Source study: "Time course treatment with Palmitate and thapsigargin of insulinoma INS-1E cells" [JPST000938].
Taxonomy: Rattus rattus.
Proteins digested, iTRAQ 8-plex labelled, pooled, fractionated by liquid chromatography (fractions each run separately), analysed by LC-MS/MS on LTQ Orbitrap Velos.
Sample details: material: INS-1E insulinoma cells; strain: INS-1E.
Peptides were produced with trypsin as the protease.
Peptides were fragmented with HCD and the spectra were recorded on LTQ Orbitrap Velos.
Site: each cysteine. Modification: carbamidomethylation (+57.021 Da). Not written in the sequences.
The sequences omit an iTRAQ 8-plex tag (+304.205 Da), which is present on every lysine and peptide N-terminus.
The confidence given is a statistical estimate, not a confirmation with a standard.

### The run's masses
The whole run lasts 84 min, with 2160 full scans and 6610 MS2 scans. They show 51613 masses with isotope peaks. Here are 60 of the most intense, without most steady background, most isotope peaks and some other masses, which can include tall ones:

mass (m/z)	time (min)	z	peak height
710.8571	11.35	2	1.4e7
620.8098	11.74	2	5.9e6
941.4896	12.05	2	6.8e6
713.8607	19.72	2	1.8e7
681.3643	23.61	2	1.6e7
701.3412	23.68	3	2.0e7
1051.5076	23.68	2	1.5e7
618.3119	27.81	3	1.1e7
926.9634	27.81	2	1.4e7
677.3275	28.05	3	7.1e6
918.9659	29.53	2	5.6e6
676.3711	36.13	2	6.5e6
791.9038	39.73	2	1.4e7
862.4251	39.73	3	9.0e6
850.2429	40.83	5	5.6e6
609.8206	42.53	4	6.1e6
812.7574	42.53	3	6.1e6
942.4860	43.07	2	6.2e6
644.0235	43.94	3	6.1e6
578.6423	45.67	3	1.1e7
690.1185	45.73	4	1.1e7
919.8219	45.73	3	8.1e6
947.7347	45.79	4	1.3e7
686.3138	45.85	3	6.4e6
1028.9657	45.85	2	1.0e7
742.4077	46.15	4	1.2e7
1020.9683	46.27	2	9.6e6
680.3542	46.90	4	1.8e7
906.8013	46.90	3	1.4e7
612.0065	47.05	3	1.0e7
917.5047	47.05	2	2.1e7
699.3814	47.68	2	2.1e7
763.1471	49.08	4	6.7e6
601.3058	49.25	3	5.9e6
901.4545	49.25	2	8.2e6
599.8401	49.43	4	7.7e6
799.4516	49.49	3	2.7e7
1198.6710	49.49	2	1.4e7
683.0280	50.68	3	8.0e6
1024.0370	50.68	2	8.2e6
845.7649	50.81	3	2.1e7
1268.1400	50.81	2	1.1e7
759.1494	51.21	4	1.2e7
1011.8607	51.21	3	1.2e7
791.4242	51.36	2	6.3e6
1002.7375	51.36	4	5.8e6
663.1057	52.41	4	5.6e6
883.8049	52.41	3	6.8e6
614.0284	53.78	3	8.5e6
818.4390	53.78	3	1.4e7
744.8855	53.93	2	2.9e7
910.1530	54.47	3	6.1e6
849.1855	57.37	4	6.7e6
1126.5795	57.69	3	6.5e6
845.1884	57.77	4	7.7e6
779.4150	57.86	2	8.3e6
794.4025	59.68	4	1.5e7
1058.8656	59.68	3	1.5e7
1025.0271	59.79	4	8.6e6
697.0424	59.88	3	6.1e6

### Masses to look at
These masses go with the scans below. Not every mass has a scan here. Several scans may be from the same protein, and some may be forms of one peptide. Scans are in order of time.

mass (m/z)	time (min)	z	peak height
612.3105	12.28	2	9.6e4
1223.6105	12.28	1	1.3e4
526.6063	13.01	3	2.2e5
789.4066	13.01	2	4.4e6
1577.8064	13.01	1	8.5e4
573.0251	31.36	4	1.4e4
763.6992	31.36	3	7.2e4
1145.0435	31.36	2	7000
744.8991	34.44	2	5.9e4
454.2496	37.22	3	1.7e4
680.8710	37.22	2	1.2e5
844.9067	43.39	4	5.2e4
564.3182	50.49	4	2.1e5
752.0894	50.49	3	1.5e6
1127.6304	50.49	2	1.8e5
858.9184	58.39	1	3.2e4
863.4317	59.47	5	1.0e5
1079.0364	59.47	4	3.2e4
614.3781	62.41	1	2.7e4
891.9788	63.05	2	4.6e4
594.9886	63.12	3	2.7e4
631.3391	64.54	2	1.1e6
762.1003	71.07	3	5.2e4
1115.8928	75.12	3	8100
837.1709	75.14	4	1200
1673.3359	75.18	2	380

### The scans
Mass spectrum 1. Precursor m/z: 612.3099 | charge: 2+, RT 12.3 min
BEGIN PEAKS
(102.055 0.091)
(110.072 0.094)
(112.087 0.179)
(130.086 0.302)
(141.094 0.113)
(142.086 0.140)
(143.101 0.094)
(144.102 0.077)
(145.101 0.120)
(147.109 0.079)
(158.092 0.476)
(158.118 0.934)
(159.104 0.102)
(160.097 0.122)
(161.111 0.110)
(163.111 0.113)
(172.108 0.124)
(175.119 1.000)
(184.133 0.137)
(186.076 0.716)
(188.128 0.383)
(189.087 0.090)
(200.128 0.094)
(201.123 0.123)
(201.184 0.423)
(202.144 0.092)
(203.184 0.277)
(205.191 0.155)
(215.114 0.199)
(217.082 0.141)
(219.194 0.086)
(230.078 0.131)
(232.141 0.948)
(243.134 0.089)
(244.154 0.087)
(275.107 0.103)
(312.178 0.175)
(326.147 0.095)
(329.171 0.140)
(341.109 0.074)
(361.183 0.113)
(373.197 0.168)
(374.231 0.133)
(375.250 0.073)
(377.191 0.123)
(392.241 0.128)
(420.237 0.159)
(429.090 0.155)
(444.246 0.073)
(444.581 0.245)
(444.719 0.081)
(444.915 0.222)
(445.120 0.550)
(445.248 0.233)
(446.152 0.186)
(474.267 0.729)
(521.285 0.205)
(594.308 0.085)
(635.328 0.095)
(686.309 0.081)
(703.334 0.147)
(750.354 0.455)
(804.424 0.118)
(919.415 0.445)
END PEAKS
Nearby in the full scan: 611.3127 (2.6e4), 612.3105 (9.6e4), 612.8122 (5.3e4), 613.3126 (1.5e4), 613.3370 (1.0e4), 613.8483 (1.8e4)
Ranked matches:
* SENDLEGR: 99%
Identified fragments:
175.119	y1 +R
232.141	y2 +G
361.183	y3 +E
474.267	y4 +L
703.334	y6 +ND
392.241	b1 +S
521.285	b2 +E
635.328	b3 +N
750.354	b4 +D
158.092	y1-NH3
215.114	y2-NH3
686.309	y6-NH3
102.055	imm(E)
112.087	imm(R-NH3)

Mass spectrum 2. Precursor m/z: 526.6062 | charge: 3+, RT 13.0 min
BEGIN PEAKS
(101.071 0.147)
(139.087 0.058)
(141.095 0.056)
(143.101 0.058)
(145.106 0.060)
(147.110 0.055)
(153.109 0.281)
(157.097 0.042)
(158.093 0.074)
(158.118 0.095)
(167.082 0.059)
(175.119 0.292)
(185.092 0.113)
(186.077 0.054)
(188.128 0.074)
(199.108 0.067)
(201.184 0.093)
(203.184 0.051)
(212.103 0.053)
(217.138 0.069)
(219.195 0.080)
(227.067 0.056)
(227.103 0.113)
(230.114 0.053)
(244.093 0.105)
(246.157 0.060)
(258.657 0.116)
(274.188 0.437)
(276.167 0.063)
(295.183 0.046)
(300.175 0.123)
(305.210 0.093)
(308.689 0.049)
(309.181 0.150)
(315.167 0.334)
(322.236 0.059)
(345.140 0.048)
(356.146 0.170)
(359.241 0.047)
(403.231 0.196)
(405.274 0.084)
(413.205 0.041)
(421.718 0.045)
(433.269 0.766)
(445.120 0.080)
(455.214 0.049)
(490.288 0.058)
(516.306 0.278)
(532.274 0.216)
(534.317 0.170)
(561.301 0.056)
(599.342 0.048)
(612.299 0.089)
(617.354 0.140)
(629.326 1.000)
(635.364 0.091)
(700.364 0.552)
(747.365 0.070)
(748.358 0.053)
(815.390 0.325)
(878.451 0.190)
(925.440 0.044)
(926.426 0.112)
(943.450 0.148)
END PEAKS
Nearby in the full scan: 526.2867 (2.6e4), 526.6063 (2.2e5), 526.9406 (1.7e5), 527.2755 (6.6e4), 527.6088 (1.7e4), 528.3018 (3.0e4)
Ranked matches:
* QTTQDAPEEVR: 99%
Identified fragments:
175.119	y1 +R
274.188	y2 +V
403.231	y3 +E
532.274	y4 +E
629.326	y5 +P
315.167	y5^2
700.364	y6 +A
815.390	y7 +D
943.450	y8 +Q
433.269	b1 +Q
534.317	b2 +T
635.364	b3 +T
878.451	b5 +QD
158.093	y1-NH3
612.299	y5-NH3
925.440	y8-H2O
926.426	y8-NH3
516.306	b2-H2O
617.354	b3-H2O
405.274	a1
199.108	internal PE-CO
212.103	internal TQ-H2O
227.103	internal PE
230.114	internal TQ
244.093	internal QD
345.140	internal TQD
356.146	internal PEE
455.214	internal PEEV
101.071	imm(Q)
305.210	whole tag

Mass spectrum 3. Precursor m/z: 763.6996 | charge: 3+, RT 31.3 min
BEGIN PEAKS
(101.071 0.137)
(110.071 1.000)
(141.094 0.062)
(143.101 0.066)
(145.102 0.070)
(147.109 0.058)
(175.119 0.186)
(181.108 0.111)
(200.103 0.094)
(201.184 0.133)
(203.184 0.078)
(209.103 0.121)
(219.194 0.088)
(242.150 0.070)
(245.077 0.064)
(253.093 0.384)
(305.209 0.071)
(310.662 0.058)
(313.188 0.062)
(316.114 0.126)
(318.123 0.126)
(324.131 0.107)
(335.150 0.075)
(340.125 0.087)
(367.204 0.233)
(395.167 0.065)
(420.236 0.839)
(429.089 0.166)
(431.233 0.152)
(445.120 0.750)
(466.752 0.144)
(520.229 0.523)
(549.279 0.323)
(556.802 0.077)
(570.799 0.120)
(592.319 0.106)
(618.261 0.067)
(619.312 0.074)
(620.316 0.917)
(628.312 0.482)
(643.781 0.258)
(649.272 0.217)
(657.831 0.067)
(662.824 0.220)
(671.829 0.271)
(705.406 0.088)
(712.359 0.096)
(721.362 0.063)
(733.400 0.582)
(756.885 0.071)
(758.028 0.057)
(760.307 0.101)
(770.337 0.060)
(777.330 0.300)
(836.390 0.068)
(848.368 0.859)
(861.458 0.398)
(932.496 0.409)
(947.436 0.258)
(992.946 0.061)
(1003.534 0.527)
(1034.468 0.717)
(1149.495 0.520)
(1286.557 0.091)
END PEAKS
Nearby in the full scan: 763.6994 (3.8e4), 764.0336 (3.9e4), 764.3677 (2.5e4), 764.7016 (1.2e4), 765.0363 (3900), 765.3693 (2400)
Ranked matches:
* N[+0.9840]EAIQAAHDSVAQEGQCR: 99%
Identified fragments:
175.119	y1 +R
335.150	y2 +C
520.229	y4 +GQ
649.272	y5 +E
777.330	y6 +Q
848.368	y7 +A
947.436	y8 +V
1034.468	y9 +S
1149.495	y10 +D
1286.557	y11 +H
643.781	y11^2
420.236	b1 +N[+0.9840]
549.279	b2 +E
620.316	b3 +A
733.400	b4 +I
861.458	b5 +Q
932.496	b6 +A
1003.534	b7 +A
570.799	b8^2 +H
628.312	b9^2 +D
671.829	b10^2 +S
721.362	b11^2 +V
756.885	b12^2 +A
318.123	y2-NH3
760.307	y6-NH3
770.337	y14-NH3^2
619.312	b9-H2O^2
662.824	b10-H2O^2
712.359	b11-H2O^2
592.319	a3
705.406	a4
758.028	parent-NH3^3
181.108	internal AH-CO
200.103	internal QA
209.103	internal AH
242.150	internal IQ
253.093	internal HD
313.188	internal AIQ
324.131	internal AHD
340.125	internal HDS
395.167	internal AAHD
101.071	imm(Q)
110.071	imm(H)
305.209	whole tag

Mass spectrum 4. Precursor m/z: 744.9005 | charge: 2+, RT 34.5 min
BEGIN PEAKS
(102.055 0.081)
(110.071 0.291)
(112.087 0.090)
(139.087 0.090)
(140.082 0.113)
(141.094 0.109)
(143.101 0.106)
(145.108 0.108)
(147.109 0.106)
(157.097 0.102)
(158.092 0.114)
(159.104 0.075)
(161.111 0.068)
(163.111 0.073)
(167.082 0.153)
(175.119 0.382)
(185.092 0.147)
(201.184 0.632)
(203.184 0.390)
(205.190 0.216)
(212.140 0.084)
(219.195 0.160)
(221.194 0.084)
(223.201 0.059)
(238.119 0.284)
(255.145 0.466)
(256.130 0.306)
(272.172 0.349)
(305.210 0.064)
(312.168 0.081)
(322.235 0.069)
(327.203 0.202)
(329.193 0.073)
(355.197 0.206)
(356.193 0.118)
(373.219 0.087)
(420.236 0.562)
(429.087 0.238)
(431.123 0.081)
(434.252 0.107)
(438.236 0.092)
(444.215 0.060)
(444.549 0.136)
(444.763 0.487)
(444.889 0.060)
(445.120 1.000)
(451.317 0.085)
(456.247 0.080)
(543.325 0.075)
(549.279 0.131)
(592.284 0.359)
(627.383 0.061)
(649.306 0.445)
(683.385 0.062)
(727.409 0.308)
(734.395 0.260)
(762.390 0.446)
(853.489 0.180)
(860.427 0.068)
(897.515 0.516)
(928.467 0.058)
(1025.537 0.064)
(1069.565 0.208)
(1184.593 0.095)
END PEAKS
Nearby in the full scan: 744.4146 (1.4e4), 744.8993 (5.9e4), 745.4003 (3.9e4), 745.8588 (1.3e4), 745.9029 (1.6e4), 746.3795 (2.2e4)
Ranked matches:
* N[+0.9840]GDGLPSAVTPR: 99%
Identified fragments:
175.119	y1 +R
272.172	y2 +P
373.219	y3 +T
543.325	y5 +AV
727.409	y7 +PS
897.515	y9 +GL
1069.565	y11 +GD
420.236	b1 +N[+0.9840]
592.284	b3 +GD
649.306	b4 +G
762.390	b5 +L
158.092	y1-NH3
255.145	y2-NH3
356.193	y3-NH3
928.467	b7-H2O
734.395	a5
238.119	internal PSA-H2O
256.130	internal PSA
355.197	internal GLPS
456.247	internal PSAVT
112.087	imm(R-NH3)
305.210	whole tag

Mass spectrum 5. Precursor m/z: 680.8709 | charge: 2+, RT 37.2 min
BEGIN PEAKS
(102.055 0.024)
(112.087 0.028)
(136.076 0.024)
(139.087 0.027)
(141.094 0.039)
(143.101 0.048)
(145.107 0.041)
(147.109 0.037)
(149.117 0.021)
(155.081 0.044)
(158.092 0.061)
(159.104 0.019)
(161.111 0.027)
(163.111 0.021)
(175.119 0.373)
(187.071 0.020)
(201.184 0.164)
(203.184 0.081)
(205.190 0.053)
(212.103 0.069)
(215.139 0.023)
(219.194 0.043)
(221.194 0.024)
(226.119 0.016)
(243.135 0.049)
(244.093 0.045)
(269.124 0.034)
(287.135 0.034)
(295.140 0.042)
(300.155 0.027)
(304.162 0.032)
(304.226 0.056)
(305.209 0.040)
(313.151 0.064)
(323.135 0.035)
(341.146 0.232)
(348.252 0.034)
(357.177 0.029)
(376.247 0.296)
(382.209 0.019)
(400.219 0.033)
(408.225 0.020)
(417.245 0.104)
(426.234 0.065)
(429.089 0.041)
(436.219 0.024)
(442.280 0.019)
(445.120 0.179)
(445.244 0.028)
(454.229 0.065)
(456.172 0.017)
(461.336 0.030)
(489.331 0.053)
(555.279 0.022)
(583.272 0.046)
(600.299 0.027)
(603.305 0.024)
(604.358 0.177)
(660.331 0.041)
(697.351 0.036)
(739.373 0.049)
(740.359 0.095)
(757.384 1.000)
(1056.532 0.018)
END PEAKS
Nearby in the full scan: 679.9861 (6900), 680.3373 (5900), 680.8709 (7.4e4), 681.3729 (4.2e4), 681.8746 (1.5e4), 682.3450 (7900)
Ranked matches:
* ALDPGGELER: 99%
Identified fragments:
175.119	y1 +R
304.162	y2 +E
417.245	y3 +L
603.305	y5 +GE
660.331	y6 +G
757.384	y7 +P
376.247	b1 +A
489.331	b2 +L
604.358	b3 +D
158.092	y1-NH3
287.135	y2-NH3
400.219	y3-NH3
739.373	y7-H2O
740.359	y7-NH3
348.252	a1
461.336	a2
155.081	internal PG
187.071	internal GE
212.103	internal PGG
215.139	internal EL-CO
243.135	internal EL
244.093	internal GGE
300.155	internal GEL
341.146	internal PGGE
357.177	internal GGEL
454.229	internal PGGEL
583.272	internal PGGELE
102.055	imm(E)
112.087	imm(R-NH3)
305.209	whole tag

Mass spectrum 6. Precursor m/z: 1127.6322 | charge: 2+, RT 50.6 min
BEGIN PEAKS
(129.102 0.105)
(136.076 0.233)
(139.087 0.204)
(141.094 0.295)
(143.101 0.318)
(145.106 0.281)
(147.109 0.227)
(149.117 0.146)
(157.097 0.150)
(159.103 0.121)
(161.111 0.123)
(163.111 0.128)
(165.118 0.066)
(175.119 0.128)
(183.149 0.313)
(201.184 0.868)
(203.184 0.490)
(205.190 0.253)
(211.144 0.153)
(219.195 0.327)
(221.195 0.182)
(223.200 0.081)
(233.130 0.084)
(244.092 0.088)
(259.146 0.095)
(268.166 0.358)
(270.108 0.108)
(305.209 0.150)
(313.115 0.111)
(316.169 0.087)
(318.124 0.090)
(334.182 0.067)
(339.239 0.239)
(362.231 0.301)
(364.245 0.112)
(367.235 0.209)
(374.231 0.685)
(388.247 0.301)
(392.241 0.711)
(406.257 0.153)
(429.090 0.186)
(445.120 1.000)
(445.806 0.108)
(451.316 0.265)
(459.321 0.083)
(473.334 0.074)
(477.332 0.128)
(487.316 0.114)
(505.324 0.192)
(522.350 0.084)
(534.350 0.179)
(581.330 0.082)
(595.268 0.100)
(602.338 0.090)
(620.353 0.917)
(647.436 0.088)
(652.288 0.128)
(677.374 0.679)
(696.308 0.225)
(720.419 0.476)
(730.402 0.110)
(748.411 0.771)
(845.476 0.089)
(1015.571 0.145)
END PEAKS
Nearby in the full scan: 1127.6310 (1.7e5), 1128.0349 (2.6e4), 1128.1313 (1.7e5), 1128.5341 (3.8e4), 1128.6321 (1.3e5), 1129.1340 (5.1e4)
Ranked matches:
* SLDGAPIGVVDQSLM[+15.9949]K: 99%
Identified fragments:
451.316	y1 +K
392.241	b1 +S
505.324	b2 +L
620.353	b3 +D
677.374	b4 +G
748.411	b5 +A
1015.571	b8 +PIG
534.350	y2-CH4SO
581.330	y2-NH3
647.436	y3-CH4SO
487.316	b2-H2O
602.338	b3-H2O
730.402	b5-H2O
364.245	a1
477.332	a2
720.419	a5
244.092	internal DGA
268.166	internal PIG
367.235	internal PIGV
305.209	whole tag

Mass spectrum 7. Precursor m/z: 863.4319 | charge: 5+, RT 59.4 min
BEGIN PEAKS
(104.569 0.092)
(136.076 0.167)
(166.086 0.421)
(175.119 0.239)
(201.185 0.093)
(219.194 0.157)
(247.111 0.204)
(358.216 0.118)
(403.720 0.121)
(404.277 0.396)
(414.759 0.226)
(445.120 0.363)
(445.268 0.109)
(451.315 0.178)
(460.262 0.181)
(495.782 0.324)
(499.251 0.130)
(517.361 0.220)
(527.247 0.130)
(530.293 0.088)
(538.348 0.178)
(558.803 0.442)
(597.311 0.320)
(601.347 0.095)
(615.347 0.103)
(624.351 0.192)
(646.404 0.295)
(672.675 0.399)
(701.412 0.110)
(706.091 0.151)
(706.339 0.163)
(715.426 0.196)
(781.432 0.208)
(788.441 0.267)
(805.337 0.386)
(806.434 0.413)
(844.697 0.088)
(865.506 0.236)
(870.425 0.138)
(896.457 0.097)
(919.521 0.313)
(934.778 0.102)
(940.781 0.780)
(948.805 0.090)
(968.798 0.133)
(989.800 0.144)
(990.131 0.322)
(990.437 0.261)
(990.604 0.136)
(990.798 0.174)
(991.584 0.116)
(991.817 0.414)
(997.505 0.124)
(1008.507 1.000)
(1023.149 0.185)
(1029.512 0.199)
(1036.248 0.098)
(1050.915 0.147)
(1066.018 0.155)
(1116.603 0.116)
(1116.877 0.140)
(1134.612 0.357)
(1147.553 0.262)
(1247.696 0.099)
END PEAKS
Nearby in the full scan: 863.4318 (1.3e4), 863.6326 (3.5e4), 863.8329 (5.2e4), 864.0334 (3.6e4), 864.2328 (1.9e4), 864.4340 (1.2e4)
Ranked matches:
* VLECLASGIVM[+15.9949]PDGSGIYDPCEKEATDAIGHLDR: 99%
Identified fragments:
175.119	y1 +R
597.311	y5
781.432	y7 +AI
896.457	y8 +D
997.505	y9 +T
499.251	y9^2
1008.507	y15^2
672.675	y15^3
1066.018	y16^2 +D
1147.553	y17^2 +Y
940.781	y23^3
989.800	y24^3 +M[+15.9949]
404.277	b1 +V
517.361	b2 +L
646.404	b3 +E
806.434	b4 +C
919.521	b5 +L
1134.612	b8 +ASG
1247.696	b9 +I
1116.603	b8-H2O
247.111	internal VM[+15.9949]
527.247	internal PDGSGI
136.076	imm(Y)
990.131	y24^3 iso1

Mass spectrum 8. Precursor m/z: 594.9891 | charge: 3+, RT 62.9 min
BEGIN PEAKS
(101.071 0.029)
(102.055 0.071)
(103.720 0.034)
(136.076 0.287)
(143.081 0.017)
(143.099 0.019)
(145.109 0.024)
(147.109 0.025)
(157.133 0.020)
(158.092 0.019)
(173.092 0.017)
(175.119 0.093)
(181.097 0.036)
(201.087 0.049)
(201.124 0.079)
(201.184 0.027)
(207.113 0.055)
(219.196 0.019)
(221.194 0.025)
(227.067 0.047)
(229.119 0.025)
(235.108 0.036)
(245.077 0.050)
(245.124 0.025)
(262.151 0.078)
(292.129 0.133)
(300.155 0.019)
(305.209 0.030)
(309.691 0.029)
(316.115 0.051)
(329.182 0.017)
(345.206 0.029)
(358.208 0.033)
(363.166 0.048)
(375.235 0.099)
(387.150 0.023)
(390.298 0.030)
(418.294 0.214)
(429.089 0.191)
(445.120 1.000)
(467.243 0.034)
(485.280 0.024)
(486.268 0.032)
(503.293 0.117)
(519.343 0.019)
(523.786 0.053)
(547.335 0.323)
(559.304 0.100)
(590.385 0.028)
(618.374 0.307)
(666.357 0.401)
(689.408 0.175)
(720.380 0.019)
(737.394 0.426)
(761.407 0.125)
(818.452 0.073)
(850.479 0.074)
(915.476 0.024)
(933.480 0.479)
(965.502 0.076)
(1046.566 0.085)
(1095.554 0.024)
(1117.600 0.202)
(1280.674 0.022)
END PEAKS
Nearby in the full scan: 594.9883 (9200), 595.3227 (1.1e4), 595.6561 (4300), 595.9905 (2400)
Ranked matches:
* LEAAEDIAYQLSR: 99%
Identified fragments:
175.119	y1 +R
262.151	y2 +S
375.235	y3 +L
503.293	y4 +Q
666.357	y5 +Y
737.394	y6 +A
850.479	y7 +I
965.502	y8 +D
418.294	b1 +L
547.335	b2 +E
618.374	b3 +A
689.408	b4 +A
818.452	b5 +E
933.480	b6 +D
1046.566	b7 +I
1117.600	b8 +A
1280.674	b9 +Y
158.092	y1-NH3
245.124	y2-NH3
358.208	y3-NH3
485.280	y4-H2O
486.268	y4-NH3
915.476	b6-H2O
390.298	a1
519.343	a2
590.385	a3
143.081	internal AA
173.092	internal EA-CO
201.087	internal EA
201.124	internal LS
207.113	internal AY-CO
227.067	internal ED-H2O
229.119	internal DI
235.108	internal AY
245.077	internal ED
292.129	internal YQ
300.155	internal DIA
316.115	internal AED
329.182	internal QLS
363.166	internal AYQ
387.150	internal AAED
101.071	imm(Q)
102.055	imm(E)
136.076	imm(Y)
305.209	whole tag

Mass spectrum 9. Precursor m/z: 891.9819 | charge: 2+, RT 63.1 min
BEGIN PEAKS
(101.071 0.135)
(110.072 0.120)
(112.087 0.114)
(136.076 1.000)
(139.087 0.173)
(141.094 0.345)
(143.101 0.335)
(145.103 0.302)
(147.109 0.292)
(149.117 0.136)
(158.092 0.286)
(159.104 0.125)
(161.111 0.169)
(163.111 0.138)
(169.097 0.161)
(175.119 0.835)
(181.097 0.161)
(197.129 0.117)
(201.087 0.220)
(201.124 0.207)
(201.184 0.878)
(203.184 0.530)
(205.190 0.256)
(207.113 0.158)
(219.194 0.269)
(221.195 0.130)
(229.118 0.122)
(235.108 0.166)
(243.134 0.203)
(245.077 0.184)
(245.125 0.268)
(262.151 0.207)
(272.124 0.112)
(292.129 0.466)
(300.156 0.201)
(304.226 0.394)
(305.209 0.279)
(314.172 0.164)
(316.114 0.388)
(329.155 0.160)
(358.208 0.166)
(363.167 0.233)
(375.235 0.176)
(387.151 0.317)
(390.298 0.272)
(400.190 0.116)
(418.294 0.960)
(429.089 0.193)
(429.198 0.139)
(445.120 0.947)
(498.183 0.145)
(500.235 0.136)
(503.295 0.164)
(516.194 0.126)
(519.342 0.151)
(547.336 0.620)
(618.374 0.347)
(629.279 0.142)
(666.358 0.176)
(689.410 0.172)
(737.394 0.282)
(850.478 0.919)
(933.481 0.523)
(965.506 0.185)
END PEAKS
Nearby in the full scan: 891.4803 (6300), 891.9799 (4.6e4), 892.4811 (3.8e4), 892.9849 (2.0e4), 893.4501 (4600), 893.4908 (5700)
The same neutral mass as scan 8, in a different charge state and at about the same time. The peaks in common include scan 8's y1, y2, y3, y4, y5, y6, y7 and y8.
Ranked matches:
* LEAAEDIAYQLSR: 99%
Identified fragments:
175.119	y1 +R
262.151	y2 +S
375.235	y3 +L
503.295	y4 +Q
666.358	y5 +Y
737.394	y6 +A
850.478	y7 +I
965.506	y8 +D
418.294	b1 +L
547.336	b2 +E
618.374	b3 +A
689.410	b4 +A
933.481	b6 +ED
158.092	y1-NH3
245.125	y2-NH3
358.208	y3-NH3
390.298	a1
519.342	a2
201.087	internal EA
201.124	internal LS
207.113	internal AY-CO
229.118	internal DI
235.108	internal AY
245.077	internal ED
272.124	internal EAA
292.129	internal YQ
300.156	internal DIA
316.114	internal AED
363.167	internal AYQ
387.151	internal AAED
429.198	internal AEDI
101.071	imm(Q)
112.087	imm(R-NH3)
136.076	imm(Y)
305.209	whole tag

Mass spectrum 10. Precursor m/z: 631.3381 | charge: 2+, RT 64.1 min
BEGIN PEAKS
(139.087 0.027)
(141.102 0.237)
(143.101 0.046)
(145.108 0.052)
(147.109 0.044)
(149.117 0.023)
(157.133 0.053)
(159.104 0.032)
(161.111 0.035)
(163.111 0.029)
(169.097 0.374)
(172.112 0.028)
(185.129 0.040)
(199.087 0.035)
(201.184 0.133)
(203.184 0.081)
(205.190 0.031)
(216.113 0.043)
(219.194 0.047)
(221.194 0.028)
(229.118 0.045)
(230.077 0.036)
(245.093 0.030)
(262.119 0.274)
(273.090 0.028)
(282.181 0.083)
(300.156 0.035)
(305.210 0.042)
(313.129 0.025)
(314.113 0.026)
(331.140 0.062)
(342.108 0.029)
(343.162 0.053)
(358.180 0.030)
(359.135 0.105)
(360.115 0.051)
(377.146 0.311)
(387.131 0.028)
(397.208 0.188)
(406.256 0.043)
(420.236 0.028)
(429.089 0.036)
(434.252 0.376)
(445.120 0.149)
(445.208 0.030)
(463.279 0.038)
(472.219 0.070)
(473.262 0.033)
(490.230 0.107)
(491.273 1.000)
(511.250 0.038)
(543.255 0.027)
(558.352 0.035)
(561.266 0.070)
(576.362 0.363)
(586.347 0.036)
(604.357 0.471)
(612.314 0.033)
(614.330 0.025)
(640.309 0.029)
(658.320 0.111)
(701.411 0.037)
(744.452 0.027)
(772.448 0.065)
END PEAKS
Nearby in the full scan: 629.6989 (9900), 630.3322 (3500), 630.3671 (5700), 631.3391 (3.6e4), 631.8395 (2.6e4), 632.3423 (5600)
Ranked matches: unassigned

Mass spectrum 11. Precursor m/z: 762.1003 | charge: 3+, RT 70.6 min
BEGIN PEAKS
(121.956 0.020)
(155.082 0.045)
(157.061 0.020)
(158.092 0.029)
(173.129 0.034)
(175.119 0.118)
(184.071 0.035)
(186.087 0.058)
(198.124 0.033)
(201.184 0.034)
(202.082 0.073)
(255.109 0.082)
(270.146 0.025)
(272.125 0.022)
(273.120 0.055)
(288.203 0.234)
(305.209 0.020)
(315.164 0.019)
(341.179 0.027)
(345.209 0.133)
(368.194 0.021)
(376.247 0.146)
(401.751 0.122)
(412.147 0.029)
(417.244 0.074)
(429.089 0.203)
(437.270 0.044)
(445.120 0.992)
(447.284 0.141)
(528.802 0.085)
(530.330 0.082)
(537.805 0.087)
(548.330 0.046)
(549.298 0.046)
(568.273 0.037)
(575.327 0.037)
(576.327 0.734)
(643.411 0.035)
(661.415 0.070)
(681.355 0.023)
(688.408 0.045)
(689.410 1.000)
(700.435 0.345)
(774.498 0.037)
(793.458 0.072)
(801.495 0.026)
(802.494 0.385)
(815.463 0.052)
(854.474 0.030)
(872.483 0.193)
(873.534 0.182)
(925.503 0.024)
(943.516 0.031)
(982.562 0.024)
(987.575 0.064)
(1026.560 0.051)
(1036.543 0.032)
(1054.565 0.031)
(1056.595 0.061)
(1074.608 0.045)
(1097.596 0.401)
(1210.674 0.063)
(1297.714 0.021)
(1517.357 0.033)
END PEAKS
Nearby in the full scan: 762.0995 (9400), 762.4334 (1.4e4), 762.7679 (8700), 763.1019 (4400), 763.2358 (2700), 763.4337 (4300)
Ranked matches:
* AAELIANSLAT[-18.0106]AGDGLIELR: 90%
Identified fragments:
175.119	y1 +R
288.203	y2 +L
417.244	y3 +E
530.330	y4 +I
643.411	y5 +L
700.435	y6 +G
815.463	y7 +D
872.483	y8 +G
943.516	y9 +A
1026.560	y10 +T[-18.0106]
1097.596	y11 +A
549.298	y11^2
1210.674	y12 +L
1297.714	y13 +S
376.247	b1 +A
447.284	b2 +A
576.327	b3 +E
689.410	b4 +L
802.494	b5 +I
873.534	b6 +A
987.575	b7 +N
1074.608	b8 +S
158.092	y1-NH3
854.474	y8-H2O
925.503	y9-H2O
1056.595	b8-H2O
548.330	a3
661.415	a4
774.498	a5
155.082	internal AT[-18.0106]
184.071	internal NS-H2O
186.087	internal AN
202.082	internal NS
255.109	internal ANS-H2O
273.120	internal ANS
315.164	internal NSL
305.209	whole tag

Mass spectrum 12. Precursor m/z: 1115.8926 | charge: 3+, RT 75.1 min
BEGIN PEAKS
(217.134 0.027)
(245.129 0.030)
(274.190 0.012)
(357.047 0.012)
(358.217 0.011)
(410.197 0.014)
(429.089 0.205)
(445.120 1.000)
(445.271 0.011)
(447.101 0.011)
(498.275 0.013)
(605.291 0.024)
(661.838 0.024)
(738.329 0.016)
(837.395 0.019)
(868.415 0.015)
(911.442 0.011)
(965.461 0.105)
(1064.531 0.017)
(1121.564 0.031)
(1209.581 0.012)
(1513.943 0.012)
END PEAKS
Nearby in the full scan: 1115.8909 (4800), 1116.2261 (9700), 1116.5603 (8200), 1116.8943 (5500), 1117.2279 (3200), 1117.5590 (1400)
Ranked matches:
* CGESVQPFLASILEELM[+15.9949]GPVSSGFSEVR: 90%
Identified fragments:
274.190	y2 +VR
868.415	y8
1064.531	y10 +PV
1121.564	y11 +G
738.329	b4
837.395	b5 +V
965.461	b6 +Q
1209.581	b8 +PF

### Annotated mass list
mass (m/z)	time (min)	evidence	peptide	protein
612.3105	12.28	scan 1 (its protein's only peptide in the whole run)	SENDLEGR	Plcb4 (rests on one peptide)
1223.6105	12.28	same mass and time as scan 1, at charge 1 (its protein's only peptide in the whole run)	SENDLEGR	Plcb4 (rests on one peptide)
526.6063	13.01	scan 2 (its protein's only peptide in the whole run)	QTTQDAPEEVR	Cwc15 (rests on one peptide)
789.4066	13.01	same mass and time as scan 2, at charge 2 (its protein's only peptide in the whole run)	QTTQDAPEEVR	Cwc15 (rests on one peptide)
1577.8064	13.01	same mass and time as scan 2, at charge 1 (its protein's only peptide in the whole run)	QTTQDAPEEVR	Cwc15 (rests on one peptide)
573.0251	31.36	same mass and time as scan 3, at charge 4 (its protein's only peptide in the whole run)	N[+0.9840]EAIQAAHDSVAQEGQCR	Uchl1 (rests on one peptide)
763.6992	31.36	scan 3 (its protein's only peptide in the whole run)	N[+0.9840]EAIQAAHDSVAQEGQCR	Uchl1 (rests on one peptide)
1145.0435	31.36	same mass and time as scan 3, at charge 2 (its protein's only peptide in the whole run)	N[+0.9840]EAIQAAHDSVAQEGQCR	Uchl1 (rests on one peptide)
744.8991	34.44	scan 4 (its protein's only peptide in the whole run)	N[+0.9840]GDGLPSAVTPR	Nup188 (rests on one peptide)
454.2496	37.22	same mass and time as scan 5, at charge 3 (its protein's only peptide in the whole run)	ALDPGGELER	Vma12 (rests on one peptide)
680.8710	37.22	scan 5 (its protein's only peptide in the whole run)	ALDPGGELER	Vma12 (rests on one peptide)
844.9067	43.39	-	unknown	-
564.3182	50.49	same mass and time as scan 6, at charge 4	SLDGAPIGVVDQSLM[+15.9949]K	Epb41l2
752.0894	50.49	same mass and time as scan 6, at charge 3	SLDGAPIGVVDQSLM[+15.9949]K	Epb41l2
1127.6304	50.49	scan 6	SLDGAPIGVVDQSLM[+15.9949]K	Epb41l2
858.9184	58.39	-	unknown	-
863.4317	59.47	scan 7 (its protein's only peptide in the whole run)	VLECLASGIVM[+15.9949]PDGSGIYDPCEKEATDAIGHLDR	Ilf3 (rests on one peptide)
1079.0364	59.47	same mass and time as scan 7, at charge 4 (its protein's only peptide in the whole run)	VLECLASGIVM[+15.9949]PDGSGIYDPCEKEATDAIGHLDR	Ilf3 (rests on one peptide)
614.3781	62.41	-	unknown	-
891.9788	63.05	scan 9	LEAAEDIAYQLSR	Phb1
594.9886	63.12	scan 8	LEAAEDIAYQLSR	Phb1
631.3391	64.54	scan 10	unknown	-
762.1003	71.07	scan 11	AAELIANSLAT[-18.0106]AGDGLIELR	Phb1
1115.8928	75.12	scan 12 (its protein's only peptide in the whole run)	CGESVQPFLASILEELM[+15.9949]GPVSSGFSEVR	Niban1 (rests on one peptide)
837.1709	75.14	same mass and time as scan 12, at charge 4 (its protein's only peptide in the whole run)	CGESVQPFLASILEELM[+15.9949]GPVSSGFSEVR	Niban1 (rests on one peptide)
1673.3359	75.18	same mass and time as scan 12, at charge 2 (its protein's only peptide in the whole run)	CGESVQPFLASILEELM[+15.9949]GPVSSGFSEVR	Niban1 (rests on one peptide)

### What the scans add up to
- Scans 8, 9 and 11: 2 peptides of Prohibitin 1 (Phb1, P67779, Rattus norvegicus). These scans cover residues 220-239 and 241-253 of its 272 residues.